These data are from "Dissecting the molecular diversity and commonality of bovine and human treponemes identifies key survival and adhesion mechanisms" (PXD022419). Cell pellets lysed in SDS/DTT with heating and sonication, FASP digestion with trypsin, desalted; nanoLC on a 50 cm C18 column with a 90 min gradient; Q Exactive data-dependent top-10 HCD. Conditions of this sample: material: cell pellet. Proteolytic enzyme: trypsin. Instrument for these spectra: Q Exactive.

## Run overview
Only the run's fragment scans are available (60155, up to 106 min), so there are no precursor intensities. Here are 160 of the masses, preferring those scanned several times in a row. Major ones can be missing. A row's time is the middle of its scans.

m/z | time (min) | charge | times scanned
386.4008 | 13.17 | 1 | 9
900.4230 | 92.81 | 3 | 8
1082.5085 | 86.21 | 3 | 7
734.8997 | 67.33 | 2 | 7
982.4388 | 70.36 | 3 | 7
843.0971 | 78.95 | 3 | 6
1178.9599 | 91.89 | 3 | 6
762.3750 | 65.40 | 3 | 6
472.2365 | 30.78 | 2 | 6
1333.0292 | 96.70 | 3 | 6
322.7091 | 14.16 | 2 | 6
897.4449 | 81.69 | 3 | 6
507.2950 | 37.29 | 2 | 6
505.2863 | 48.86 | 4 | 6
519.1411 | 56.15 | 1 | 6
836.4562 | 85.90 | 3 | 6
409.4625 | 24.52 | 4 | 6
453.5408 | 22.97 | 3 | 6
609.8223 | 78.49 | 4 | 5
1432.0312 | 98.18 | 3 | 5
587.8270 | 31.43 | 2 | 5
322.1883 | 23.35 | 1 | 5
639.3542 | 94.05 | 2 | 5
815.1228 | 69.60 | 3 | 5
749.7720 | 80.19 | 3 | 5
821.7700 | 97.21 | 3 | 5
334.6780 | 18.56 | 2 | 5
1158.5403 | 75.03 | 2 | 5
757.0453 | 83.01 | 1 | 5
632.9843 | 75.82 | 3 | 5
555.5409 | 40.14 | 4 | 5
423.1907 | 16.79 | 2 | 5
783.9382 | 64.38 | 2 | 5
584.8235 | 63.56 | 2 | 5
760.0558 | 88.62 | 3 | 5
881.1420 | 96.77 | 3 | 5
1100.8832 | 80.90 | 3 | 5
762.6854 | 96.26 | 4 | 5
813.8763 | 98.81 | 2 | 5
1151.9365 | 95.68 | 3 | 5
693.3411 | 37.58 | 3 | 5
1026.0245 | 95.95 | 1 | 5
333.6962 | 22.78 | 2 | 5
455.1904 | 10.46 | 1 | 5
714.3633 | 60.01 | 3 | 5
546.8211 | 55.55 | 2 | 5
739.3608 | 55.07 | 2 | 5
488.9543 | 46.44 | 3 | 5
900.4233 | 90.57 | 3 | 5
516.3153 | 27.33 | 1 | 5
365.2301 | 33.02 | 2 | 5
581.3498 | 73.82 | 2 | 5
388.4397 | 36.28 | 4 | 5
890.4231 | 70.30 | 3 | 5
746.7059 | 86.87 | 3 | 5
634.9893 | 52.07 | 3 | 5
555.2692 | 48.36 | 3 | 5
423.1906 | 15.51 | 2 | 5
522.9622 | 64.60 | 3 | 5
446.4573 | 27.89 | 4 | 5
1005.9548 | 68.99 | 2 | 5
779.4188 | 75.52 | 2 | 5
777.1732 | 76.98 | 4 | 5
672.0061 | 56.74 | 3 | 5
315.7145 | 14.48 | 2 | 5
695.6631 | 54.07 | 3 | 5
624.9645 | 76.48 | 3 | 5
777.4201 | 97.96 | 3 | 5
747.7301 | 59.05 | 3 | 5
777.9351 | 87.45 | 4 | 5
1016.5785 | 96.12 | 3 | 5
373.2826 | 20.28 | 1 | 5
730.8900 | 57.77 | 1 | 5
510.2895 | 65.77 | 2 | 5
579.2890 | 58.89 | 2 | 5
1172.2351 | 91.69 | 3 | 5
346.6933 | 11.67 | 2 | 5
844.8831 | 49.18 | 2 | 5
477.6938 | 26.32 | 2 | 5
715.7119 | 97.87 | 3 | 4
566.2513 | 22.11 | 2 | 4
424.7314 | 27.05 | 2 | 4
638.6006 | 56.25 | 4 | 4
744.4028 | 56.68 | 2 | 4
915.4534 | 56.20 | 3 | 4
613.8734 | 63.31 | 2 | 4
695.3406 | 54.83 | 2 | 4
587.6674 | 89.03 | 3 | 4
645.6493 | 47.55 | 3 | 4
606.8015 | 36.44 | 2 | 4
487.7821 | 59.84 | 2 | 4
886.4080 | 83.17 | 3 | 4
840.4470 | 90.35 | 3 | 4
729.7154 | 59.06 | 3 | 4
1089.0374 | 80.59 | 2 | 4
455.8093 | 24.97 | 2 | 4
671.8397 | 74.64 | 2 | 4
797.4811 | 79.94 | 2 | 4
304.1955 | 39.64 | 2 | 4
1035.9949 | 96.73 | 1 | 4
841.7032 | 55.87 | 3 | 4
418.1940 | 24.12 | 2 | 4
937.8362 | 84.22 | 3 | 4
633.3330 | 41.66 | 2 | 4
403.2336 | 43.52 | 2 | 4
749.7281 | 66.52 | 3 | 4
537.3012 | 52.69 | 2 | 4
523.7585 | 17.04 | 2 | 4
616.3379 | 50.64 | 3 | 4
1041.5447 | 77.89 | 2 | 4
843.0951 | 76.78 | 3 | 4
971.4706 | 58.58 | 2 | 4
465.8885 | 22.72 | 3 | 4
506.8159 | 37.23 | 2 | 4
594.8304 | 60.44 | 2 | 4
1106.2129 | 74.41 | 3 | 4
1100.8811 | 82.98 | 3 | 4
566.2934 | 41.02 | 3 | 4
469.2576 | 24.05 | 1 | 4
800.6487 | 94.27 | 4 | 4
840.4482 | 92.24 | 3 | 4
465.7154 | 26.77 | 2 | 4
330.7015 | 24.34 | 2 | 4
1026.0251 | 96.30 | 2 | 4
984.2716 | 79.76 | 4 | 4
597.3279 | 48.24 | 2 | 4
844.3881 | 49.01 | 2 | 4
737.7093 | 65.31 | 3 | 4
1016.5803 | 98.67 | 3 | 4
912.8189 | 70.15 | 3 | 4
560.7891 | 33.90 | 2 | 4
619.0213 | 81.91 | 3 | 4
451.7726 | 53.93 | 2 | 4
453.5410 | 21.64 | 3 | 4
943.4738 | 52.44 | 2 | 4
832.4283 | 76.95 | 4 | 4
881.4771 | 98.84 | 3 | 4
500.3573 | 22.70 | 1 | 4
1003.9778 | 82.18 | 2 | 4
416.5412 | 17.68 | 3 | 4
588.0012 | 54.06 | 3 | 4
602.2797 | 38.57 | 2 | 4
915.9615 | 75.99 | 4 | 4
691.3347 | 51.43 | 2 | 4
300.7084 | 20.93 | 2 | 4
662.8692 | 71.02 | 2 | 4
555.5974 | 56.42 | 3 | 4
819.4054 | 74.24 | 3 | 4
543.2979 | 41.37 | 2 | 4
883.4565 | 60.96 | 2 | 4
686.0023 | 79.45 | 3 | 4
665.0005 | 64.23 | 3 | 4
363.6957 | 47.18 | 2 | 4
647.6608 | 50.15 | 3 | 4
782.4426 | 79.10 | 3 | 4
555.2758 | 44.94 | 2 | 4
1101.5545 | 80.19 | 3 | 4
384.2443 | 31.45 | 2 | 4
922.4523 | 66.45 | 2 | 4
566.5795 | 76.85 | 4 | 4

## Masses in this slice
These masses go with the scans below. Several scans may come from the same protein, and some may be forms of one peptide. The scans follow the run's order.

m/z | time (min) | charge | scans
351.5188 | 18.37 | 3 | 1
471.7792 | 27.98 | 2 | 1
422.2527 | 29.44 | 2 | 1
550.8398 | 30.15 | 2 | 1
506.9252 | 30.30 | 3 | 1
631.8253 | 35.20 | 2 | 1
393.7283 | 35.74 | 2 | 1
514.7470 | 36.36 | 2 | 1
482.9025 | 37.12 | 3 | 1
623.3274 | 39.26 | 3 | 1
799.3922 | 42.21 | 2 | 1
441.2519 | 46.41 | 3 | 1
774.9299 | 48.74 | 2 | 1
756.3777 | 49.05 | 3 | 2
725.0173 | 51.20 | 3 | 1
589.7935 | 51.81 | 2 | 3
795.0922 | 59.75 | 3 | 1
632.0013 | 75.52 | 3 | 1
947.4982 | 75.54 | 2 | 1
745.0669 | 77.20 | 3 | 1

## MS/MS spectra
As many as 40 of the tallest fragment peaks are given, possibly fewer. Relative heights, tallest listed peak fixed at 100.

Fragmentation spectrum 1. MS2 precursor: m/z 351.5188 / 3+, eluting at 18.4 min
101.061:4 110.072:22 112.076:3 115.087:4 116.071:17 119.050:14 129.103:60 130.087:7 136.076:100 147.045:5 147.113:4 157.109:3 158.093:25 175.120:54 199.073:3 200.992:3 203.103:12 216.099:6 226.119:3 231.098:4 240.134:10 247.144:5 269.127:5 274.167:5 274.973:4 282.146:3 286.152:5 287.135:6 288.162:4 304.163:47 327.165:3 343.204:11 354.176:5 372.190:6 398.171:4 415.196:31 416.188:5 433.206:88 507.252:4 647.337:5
Peak labels:
175.120	y1 +R
304.163	y2 +E
433.206	y3 +E
647.337	y5 +TL
157.109	y1-H2O
158.093	y1-NH3
286.152	y2-H2O
287.135	y2-NH3
415.196	y3-H2O
372.190	y6-H2O^2
216.099	int. NT
136.076	imm Y
Possible sequences:
1. YKNTLEER, very high
Source protein: Uncharacterized protein (FUT82_04485, A0A0B7GW31, Treponema phagedenis)

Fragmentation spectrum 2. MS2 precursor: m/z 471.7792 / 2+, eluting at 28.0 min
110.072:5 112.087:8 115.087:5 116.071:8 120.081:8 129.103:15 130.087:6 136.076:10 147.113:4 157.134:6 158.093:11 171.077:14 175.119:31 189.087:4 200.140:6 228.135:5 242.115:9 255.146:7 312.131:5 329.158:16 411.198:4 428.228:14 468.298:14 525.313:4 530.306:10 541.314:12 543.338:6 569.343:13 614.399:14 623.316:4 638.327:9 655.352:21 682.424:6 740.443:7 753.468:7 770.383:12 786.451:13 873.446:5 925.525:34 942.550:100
Peak labels:
175.119	y1 +R
614.399	y5
786.451	y7 +GD
329.158	b3 +RGD
428.228	b4 +V
541.314	b5 +L
655.352	b6 +N
158.093	y1-NH3
312.131	b3-NH3
411.198	b4-NH3
638.327	b6-NH3
942.550	p
112.087	imm R-NH3
Possible sequences:
1. RGDVLNIR, very high
Source protein: Uncharacterized protein (FUT82_04485, A0A0B7GW31, Treponema phagedenis)

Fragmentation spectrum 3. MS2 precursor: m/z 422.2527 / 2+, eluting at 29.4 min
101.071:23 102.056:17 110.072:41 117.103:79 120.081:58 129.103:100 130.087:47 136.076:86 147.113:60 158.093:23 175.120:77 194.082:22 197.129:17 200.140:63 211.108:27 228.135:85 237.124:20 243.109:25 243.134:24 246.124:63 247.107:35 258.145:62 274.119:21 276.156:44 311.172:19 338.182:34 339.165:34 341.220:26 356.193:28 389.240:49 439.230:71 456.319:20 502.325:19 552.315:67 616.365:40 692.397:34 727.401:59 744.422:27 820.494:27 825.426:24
Peak labels:
147.113	y1 +K
276.156	y2 +E
389.240	y3 +L
502.325	y4 +L
616.365	y5 +N
744.422	y6 +Q
228.135	b2 +VQ
129.103	y1-H2O
130.087	y1-NH3
258.145	y2-H2O
727.401	y6-NH3
211.108	b2-NH3
200.140	a2
341.220	int. NLL
356.193	int. QNL
101.071	imm Q
102.056	imm E
Possible sequences:
1. VQNLLEK, very high
Source protein: Uncharacterized protein (FUT82_04485, A0A0B7GW31, Treponema phagedenis)

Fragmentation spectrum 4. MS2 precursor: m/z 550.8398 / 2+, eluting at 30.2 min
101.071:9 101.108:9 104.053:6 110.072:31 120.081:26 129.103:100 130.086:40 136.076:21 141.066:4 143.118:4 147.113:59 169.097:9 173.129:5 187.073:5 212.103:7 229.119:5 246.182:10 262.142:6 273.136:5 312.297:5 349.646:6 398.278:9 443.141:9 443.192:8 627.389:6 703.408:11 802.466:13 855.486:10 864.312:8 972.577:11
Peak labels:
147.113	y1 +K
246.182	y2 +V
802.466	y7
972.577	y9 +GL
398.278	b4
129.103	y1-H2O
130.086	y1-NH3
169.097	b2-NH3
101.108	a1
101.071	imm Q
Possible sequences:
1. KGLVLDQTVK, very high
Source protein: Uncharacterized protein (FUT82_04485, A0A0B7GW31, Treponema phagedenis)

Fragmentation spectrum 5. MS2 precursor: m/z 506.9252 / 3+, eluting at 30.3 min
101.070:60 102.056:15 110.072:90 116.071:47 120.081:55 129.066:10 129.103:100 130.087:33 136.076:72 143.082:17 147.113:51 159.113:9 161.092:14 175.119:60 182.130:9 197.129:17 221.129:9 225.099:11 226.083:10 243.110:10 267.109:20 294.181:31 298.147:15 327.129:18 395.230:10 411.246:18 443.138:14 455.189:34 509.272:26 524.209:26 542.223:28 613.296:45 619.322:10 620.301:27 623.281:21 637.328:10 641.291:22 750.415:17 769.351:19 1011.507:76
Peak labels:
147.113	y1 +K
294.181	y2 +F
395.230	y3 +T
509.272	y4 +N
637.328	y5 +Q
750.415	y6 +I
455.189	b4
542.223	b5 +S
641.291	b6 +V
769.351	b7 +Q
613.296	b11^2
129.103	y1-H2O
130.087	y1-NH3
619.322	y5-H2O
620.301	y5-NH3
524.209	b5-H2O
623.281	b6-H2O
161.092	a2
225.099	int. HS
243.110	int. QN
267.109	int. EH
101.070	imm Q
102.056	imm E
110.072	imm H
120.081	imm F
Possible sequences:
1. STEHSVQIQNTFK, very high
Source protein: Uncharacterized protein (FUT82_04485, A0A0B7GW31, Treponema phagedenis)

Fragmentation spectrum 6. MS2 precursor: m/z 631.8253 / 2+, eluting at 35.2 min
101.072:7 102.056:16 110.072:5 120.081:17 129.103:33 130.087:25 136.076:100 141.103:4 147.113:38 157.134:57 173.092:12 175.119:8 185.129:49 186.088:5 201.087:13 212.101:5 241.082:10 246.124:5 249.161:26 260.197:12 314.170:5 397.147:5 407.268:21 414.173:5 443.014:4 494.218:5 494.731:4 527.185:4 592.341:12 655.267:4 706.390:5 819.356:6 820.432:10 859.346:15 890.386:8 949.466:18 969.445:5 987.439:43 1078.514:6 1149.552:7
Peak labels:
147.113	y1 +K
260.197	y2 +L
407.268	y3 +F
592.341	y5 +GQ
706.390	y6 +N
820.432	y7 +N
949.466	y8 +E
1078.514	y9 +E
1149.552	y10 +A
185.129	b2 +LA
314.170	b3 +E
129.103	y1-H2O
130.087	y1-NH3
157.134	a2
173.092	int. AE-CO
186.088	int. GQ
201.087	int. AE
414.173	int. NNGQ
101.072	imm Q
102.056	imm E
120.081	imm F
Possible sequences:
1. LAEENNGQFLK, very high
Source protein: Uncharacterized protein (FUT82_04485, A0A0B7GW31, Treponema phagedenis)

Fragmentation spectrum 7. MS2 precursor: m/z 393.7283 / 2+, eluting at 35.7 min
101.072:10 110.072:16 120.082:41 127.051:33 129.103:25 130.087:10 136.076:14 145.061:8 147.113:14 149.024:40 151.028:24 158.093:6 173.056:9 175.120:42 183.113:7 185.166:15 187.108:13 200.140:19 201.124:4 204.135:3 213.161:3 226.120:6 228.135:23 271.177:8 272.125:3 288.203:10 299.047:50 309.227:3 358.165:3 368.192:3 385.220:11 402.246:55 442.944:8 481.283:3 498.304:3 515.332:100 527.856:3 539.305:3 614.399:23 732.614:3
Relative to scan 2, this peptide measures about 156.10 Da lighter. Shared peaks include that scan's y1 and y5. Shifted by that mass: scan 2's b3 to 173.056 (b2 here), b4 to 272.125 (b3 here).
Peak labels:
175.120	y1 +R
288.203	y2 +I
402.246	y3 +N
515.332	y4 +L
614.399	y5 +V
173.056	b2 +GD
272.125	b3 +V
158.093	y1-NH3
271.177	y2-NH3
498.304	y4-NH3
145.061	a2
185.166	int. VL-CO
200.140	int. LN-CO
213.161	int. VL
228.135	int. LN
Possible sequences:
1. GDVLNIR, very high
Source protein: Uncharacterized protein (FUT82_04485, A0A0B7GW31, Treponema phagedenis)

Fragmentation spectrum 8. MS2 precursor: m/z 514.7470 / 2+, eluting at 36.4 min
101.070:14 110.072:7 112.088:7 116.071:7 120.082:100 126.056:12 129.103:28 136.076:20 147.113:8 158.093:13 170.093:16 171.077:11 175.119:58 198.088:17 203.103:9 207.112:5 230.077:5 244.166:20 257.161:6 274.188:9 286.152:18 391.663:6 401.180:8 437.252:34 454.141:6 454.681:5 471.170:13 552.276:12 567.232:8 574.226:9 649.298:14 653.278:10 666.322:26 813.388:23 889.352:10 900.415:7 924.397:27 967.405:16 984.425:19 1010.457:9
Peak labels:
175.119	y1 +R
274.188	y2 +V
437.252	y3 +Y
552.276	y4 +D
666.322	y5 +N
813.388	y6 +F
900.415	y7 +S
158.093	y1-NH3
257.161	y2-NH3
649.298	y5-NH3
198.088	b2-H2O
574.226	b5-H2O
101.070	a1
230.077	int. ND
112.088	imm R-NH3
120.082	imm F
136.076	imm Y
Possible sequences:
1. QSFNDYVR, very high
Source protein: Uncharacterized protein (FUT82_04485, A0A0B7GW31, Treponema phagedenis)

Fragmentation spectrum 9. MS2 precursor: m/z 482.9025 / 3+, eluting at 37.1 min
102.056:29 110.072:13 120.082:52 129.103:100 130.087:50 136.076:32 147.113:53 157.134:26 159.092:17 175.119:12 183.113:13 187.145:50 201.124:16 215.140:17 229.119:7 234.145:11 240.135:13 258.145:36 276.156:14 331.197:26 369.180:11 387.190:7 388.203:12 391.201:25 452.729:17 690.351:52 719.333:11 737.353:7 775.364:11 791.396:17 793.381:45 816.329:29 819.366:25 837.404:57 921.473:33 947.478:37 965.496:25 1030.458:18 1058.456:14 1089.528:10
Peak labels:
147.113	y1 +K
276.156	y2 +E
1089.528	y8
229.119	b2 +ID
129.103	y1-H2O
130.087	y1-NH3
258.145	y2-H2O
387.190	y3-H2O
201.124	a2
102.056	imm E
159.092	imm W
Possible sequences:
1. IDEWRNDLEEK, high
Source protein: Uncharacterized protein (FUT82_04485, A0A0B7GW31, Treponema phagedenis)

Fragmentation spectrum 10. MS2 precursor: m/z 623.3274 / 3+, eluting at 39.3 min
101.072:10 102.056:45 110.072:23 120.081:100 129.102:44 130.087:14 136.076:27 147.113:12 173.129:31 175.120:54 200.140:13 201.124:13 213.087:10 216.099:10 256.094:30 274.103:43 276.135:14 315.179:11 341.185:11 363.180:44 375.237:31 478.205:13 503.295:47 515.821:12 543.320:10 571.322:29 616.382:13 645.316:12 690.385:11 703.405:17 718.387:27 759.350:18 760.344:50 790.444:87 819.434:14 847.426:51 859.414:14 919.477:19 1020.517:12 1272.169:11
Peak labels:
175.120	y1 +R
375.237	y3 +TV
503.295	y4 +Q
616.382	y5 +L
703.405	y6 +S
790.444	y7 +S
919.477	y8 +E
1020.517	y9 +T
571.322	b5
718.387	b6 +F
847.426	b7 +E
819.434	a7
173.129	int. SL-CO
201.124	int. SL
101.072	imm Q
102.056	imm E
120.081	imm F
Possible sequences:
1. IREATFETESSLQTVR at M+1, very high
Source protein: Uncharacterized protein (FUT82_04485, A0A0B7GW31, Treponema phagedenis)

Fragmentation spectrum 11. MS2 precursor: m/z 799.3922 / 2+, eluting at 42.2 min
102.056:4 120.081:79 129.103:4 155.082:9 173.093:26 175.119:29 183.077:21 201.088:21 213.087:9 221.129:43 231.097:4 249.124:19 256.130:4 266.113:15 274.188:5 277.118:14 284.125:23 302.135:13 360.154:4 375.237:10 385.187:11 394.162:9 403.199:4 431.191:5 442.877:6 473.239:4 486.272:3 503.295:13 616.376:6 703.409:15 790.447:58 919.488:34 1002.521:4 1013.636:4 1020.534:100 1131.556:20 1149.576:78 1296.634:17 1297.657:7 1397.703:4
Peak labels:
175.119	y1 +R
274.188	y2 +V
375.237	y3 +T
503.295	y4 +Q
616.376	y5 +L
703.409	y6 +S
790.447	y7 +S
919.488	y8 +E
1020.534	y9 +T
1149.576	y10 +E
1296.634	y11 +F
1397.703	y12 +T
201.088	b2 +EA
302.135	b3 +T
486.272	y4-NH3
1002.521	y9-H2O
1131.556	y10-H2O
183.077	b2-H2O
284.125	b3-H2O
431.191	b4-H2O
102.056	a1
173.093	a2
213.087	int. ET-H2O
221.129	int. TF-CO
231.097	int. ET
249.124	int. TF
277.118	int. FE
120.081	imm F
Possible sequences:
1. EATFETESSLQTVR, very high
Source protein: Uncharacterized protein (FUT82_04485, A0A0B7GW31, Treponema phagedenis)

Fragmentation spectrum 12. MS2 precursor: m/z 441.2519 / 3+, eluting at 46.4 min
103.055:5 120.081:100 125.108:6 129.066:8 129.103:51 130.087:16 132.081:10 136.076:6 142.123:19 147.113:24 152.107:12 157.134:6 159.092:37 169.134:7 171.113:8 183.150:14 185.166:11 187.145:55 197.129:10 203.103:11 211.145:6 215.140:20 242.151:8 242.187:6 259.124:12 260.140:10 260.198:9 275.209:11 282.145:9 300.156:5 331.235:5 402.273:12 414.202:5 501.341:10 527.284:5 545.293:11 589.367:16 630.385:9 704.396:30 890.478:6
Peak labels:
147.113	y1 +K
260.198	y2 +I
331.235	y3 +A
402.273	y4 +A
501.341	y5 +V
630.385	y6 +E
545.293	b5
129.103	y1-H2O
130.087	y1-NH3
242.187	y2-H2O
414.202	b4-H2O
527.284	b5-H2O
242.151	int. VAA
282.145	int. EVA-H2O
300.156	int. EVA
120.081	imm F
Possible sequences:
1. KSESLFEVAAIK, very high
Source protein: Uncharacterized protein (FUT82_04485, A0A0B7GW31, Treponema phagedenis)

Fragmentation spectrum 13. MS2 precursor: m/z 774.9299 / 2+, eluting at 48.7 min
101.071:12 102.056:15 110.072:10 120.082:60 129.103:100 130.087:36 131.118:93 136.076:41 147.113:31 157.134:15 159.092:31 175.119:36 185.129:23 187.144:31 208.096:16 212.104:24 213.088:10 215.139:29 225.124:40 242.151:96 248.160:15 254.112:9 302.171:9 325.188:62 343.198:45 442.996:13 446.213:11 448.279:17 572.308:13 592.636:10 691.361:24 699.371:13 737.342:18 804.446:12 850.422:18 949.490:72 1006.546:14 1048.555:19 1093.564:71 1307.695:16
Peak labels:
147.113	y1 +K
248.160	y2 +T
448.279	y4 +SL
691.361	y6 +NE
804.446	y7 +L
1006.546	y9 +TT
1093.564	y10 +S
1307.695	y12 +TI
242.151	b2 +LQ
343.198	b3 +T
129.103	y1-H2O
130.087	y1-NH3
225.124	b2-NH3
325.188	b3-H2O
302.171	int. TIS
101.071	imm Q
102.056	imm E
Possible sequences:
1. LQTISTTLNESLTK, very high
Source protein: Uncharacterized protein (FUT82_04485, A0A0B7GW31, Treponema phagedenis)

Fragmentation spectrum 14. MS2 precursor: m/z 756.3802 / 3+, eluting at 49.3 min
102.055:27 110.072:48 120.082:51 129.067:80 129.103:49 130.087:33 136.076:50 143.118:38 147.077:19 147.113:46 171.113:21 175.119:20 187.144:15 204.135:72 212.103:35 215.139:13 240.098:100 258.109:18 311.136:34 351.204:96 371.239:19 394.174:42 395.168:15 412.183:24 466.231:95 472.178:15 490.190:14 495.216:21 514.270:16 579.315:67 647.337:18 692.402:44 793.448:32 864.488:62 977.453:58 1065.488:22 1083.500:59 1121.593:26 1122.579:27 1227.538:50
Peak labels: no assignments
Possible sequences: unassigned

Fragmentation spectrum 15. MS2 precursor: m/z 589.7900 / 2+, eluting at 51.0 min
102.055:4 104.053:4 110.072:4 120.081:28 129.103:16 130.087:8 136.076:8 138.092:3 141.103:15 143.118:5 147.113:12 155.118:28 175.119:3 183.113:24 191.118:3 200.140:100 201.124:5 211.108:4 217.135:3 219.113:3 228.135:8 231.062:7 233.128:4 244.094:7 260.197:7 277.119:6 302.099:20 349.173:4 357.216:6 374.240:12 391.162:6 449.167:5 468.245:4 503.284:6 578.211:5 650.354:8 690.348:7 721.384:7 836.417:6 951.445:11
Peak labels:
147.113	y1 +K
260.197	y2 +L
374.240	y3 +N
503.284	y4 +E
650.354	y5 +F
721.384	y6 +A
836.417	y7 +D
951.445	y8 +D
228.135	b2 +NI
129.103	y1-H2O
130.087	y1-NH3
357.216	y3-NH3
211.108	b2-NH3
200.140	a2
191.118	int. AF-CO
219.113	int. AF
231.062	int. DD
244.094	int. EN
277.119	int. FE
302.099	int. DDA
391.162	int. FEN
449.167	int. DDAF
102.055	imm E
120.081	imm F
Possible sequences:
1. NIDDAFENLK, very high
Source protein: Uncharacterized protein (FUT82_04485, A0A0B7GW31, Treponema phagedenis)

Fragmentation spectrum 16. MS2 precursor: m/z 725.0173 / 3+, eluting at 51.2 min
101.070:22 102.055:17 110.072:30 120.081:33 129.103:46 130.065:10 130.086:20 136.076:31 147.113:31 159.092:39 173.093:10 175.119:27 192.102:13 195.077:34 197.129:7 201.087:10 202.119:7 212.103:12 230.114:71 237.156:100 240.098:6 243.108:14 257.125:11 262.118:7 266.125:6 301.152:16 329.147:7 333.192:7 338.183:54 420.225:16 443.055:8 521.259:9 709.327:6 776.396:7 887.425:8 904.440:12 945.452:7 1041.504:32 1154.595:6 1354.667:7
Peak labels:
147.113	y1 +K
333.192	y2 +W
420.225	y3 +S
776.396	y6 +NLE
904.440	y7 +Q
1041.504	y8 +H
521.259	y8^2
1154.595	y9 +I
1354.667	y11 +AE
230.114	b2 +TQ
301.152	b3 +A
129.103	y1-H2O
130.086	y1-NH3
887.425	y7-NH3
212.103	b2-H2O
202.119	a2
173.093	int. AE-CO
201.087	int. AE
243.108	int. QN
262.118	int. NF
266.125	int. HQ
329.147	int. QAE
101.070	imm Q
102.055	imm E
110.072	imm H
120.081	imm F
159.092	imm W
Possible sequences:
1. TQAEQNFAEIHQNLESWK, very high
Source protein: Uncharacterized protein (FUT82_04485, A0A0B7GW31, Treponema phagedenis)

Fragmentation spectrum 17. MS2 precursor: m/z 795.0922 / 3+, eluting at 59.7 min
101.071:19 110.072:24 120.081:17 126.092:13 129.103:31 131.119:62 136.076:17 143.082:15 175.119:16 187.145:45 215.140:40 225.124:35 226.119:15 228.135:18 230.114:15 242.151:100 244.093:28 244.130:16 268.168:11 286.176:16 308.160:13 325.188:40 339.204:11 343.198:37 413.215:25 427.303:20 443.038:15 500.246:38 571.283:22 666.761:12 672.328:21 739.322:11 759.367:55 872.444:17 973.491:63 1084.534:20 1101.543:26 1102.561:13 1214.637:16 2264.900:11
Peak labels:
413.215	y3 +HEK
500.246	y4 +S
571.283	y5 +A
672.328	y6 +T
759.367	y7 +S
872.444	y8 +L
973.491	y9 +T
1101.543	y10 +Q
1214.637	y11 +I
242.151	b2 +IQ
343.198	b3 +T
129.103	y1-H2O
1084.534	y10-NH3
225.124	b2-NH3
325.188	b3-H2O
143.082	int. AA
187.145	int. TL-CO
215.140	int. TL
226.119	int. AAT-H2O
228.135	int. LN
230.114	int. QT
244.093	int. NE
244.130	int. AAT
268.168	int. TLA-H2O
286.176	int. TLA
101.071	imm Q
110.072	imm H
Possible sequences:
1. IQTLAATLNENIQTLSTASHEK, very high
Source protein: Uncharacterized protein (FUT82_04485, A0A0B7GW31, Treponema phagedenis)

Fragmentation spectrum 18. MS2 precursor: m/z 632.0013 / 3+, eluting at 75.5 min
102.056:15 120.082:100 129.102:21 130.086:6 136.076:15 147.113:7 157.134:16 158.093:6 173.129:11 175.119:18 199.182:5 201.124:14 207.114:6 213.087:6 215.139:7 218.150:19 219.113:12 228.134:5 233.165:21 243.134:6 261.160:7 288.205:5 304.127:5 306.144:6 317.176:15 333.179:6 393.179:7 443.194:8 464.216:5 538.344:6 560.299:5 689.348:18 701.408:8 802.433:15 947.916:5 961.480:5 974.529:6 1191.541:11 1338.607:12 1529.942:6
Peak labels:
147.113	y1 +K
218.150	y2 +A
333.179	y3 +D
560.299	y5 +NL
689.348	y6 +E
802.433	y7 +I
974.529	y9 +TA
201.124	b2 +IS
129.102	y1-H2O
130.086	y1-NH3
173.129	a2
215.139	int. LT
219.113	int. FA
228.134	int. NL
243.134	int. IE
306.144	int. SFA
393.179	int. SSFA
102.056	imm E
120.082	imm F
Possible sequences:
1. ISSFAALTETAIENLDAK, high
Source protein: Uncharacterized protein (FUT82_04485, A0A0B7GW31, Treponema phagedenis)

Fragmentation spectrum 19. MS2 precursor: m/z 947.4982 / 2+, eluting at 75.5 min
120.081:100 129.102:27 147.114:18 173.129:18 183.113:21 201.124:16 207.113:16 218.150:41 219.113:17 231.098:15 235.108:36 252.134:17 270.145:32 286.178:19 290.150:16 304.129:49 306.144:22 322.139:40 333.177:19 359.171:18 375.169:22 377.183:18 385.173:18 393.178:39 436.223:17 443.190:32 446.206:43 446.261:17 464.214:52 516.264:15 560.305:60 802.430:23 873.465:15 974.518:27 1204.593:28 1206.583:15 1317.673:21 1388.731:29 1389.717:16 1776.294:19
The same neutral mass as scan 18, in a different charge state and at about the same time. The peaks in common include that scan's b2, y1, y2, y3, y5, y7 and y9.
Peak labels:
147.114	y1 +K
218.150	y2 +A
333.177	y3 +D
446.261	y4 +L
560.305	y5 +N
802.430	y7 +IE
873.465	y8 +A
974.518	y9 +T
1204.593	y11 +TE
1317.673	y12 +L
1388.731	y13 +A
201.124	b2 +IS
129.102	y1-H2O
183.113	b2-H2O
270.145	b3-H2O
173.129	a2
207.113	int. SF-CO
219.113	int. FA
231.098	int. TE
235.108	int. SF
286.178	int. ALT
290.150	int. FAA
304.129	int. SSF-H2O
306.144	int. SFA
322.139	int. SSF
377.183	int. SFAA
393.178	int. SSFA
120.081	imm F
Possible sequences:
1. ISSFAALTETAIENLDAK, very high
Source protein: Uncharacterized protein (FUT82_04485, A0A0B7GW31, Treponema phagedenis)

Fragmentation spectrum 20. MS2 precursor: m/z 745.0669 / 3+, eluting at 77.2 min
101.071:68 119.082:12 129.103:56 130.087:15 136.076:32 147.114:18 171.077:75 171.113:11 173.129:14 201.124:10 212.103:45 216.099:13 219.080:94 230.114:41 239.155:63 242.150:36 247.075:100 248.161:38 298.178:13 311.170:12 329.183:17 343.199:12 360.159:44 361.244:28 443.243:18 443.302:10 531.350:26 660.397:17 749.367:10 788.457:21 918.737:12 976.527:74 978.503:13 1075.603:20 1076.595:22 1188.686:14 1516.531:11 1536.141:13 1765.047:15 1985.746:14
Peak labels:
147.114	y1 +K
248.161	y2 +T
361.244	y3 +L
531.350	y5 +GL
660.397	y6 +E
788.457	y7 +Q
976.527	y9 +ST
1075.603	y10 +V
1188.686	y11 +I
247.075	b2 +DM
360.159	b3 +I
129.103	y1-H2O
130.087	y1-NH3
219.080	a2
171.113	int. GL
173.129	int. SL-CO
201.124	int. SL
212.103	int. QT-H2O
216.099	int. QS
230.114	int. QT
242.150	int. IQ
311.170	int. IQS-H2O
329.183	int. IQS
343.199	int. LQT
101.071	imm Q
Possible sequences:
1. DMIQSLQTQIVSTQEGLLTK, very high
Source protein: Uncharacterized protein (FUT82_04485, A0A0B7GW31, Treponema phagedenis)

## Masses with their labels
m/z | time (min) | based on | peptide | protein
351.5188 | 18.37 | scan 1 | YKNTLEER | Uncharacterized protein (A0A0B7GW31)
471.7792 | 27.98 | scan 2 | RGDVLNIR | Uncharacterized protein (A0A0B7GW31)
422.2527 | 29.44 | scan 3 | VQNLLEK | Uncharacterized protein (A0A0B7GW31)
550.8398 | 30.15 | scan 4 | KGLVLDQTVK | Uncharacterized protein (A0A0B7GW31)
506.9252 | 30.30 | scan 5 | STEHSVQIQNTFK | Uncharacterized protein (A0A0B7GW31)
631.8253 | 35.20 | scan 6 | LAEENNGQFLK | Uncharacterized protein (A0A0B7GW31)
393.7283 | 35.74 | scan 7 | GDVLNIR | Uncharacterized protein (A0A0B7GW31)
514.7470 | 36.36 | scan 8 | QSFNDYVR | Uncharacterized protein (A0A0B7GW31)
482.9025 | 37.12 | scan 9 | IDEWRNDLEEK | Uncharacterized protein (A0A0B7GW31)
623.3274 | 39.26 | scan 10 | IREATFETESSLQTVR at M+1 | Uncharacterized protein (A0A0B7GW31)
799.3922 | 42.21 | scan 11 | EATFETESSLQTVR | Uncharacterized protein (A0A0B7GW31)
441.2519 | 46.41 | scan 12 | KSESLFEVAAIK | Uncharacterized protein (A0A0B7GW31)
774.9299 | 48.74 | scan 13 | LQTISTTLNESLTK | Uncharacterized protein (A0A0B7GW31)
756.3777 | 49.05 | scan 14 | unknown | -
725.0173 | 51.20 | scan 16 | TQAEQNFAEIHQNLESWK | Uncharacterized protein (A0A0B7GW31)
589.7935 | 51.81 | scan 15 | NIDDAFENLK | Uncharacterized protein (A0A0B7GW31)
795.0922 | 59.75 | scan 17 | IQTLAATLNENIQTLSTASHEK | Uncharacterized protein (A0A0B7GW31)
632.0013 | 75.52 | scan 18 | ISSFAALTETAIENLDAK | Uncharacterized protein (A0A0B7GW31)
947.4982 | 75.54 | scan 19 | ISSFAALTETAIENLDAK | Uncharacterized protein (A0A0B7GW31)
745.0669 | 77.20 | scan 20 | DMIQSLQTQIVSTQEGLLTK | Uncharacterized protein (A0A0B7GW31)

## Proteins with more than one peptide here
- Scans 1, 2, 3, 4, 5, 6, 7, 8, 9, 10, 11, 12, 13, 15, 16, 17, 18, 19 and 20: 18 peptides of Uncharacterized protein (FUT82_04485, A0A0B7GW31, Treponema phagedenis). These scans cover residues 200-211, 249-256, 308-314, 322-334, 344-379, 429-436, 496-514, 544-554, 637-654, 672-689, 752-787 and 936-955 of its 1103 residues.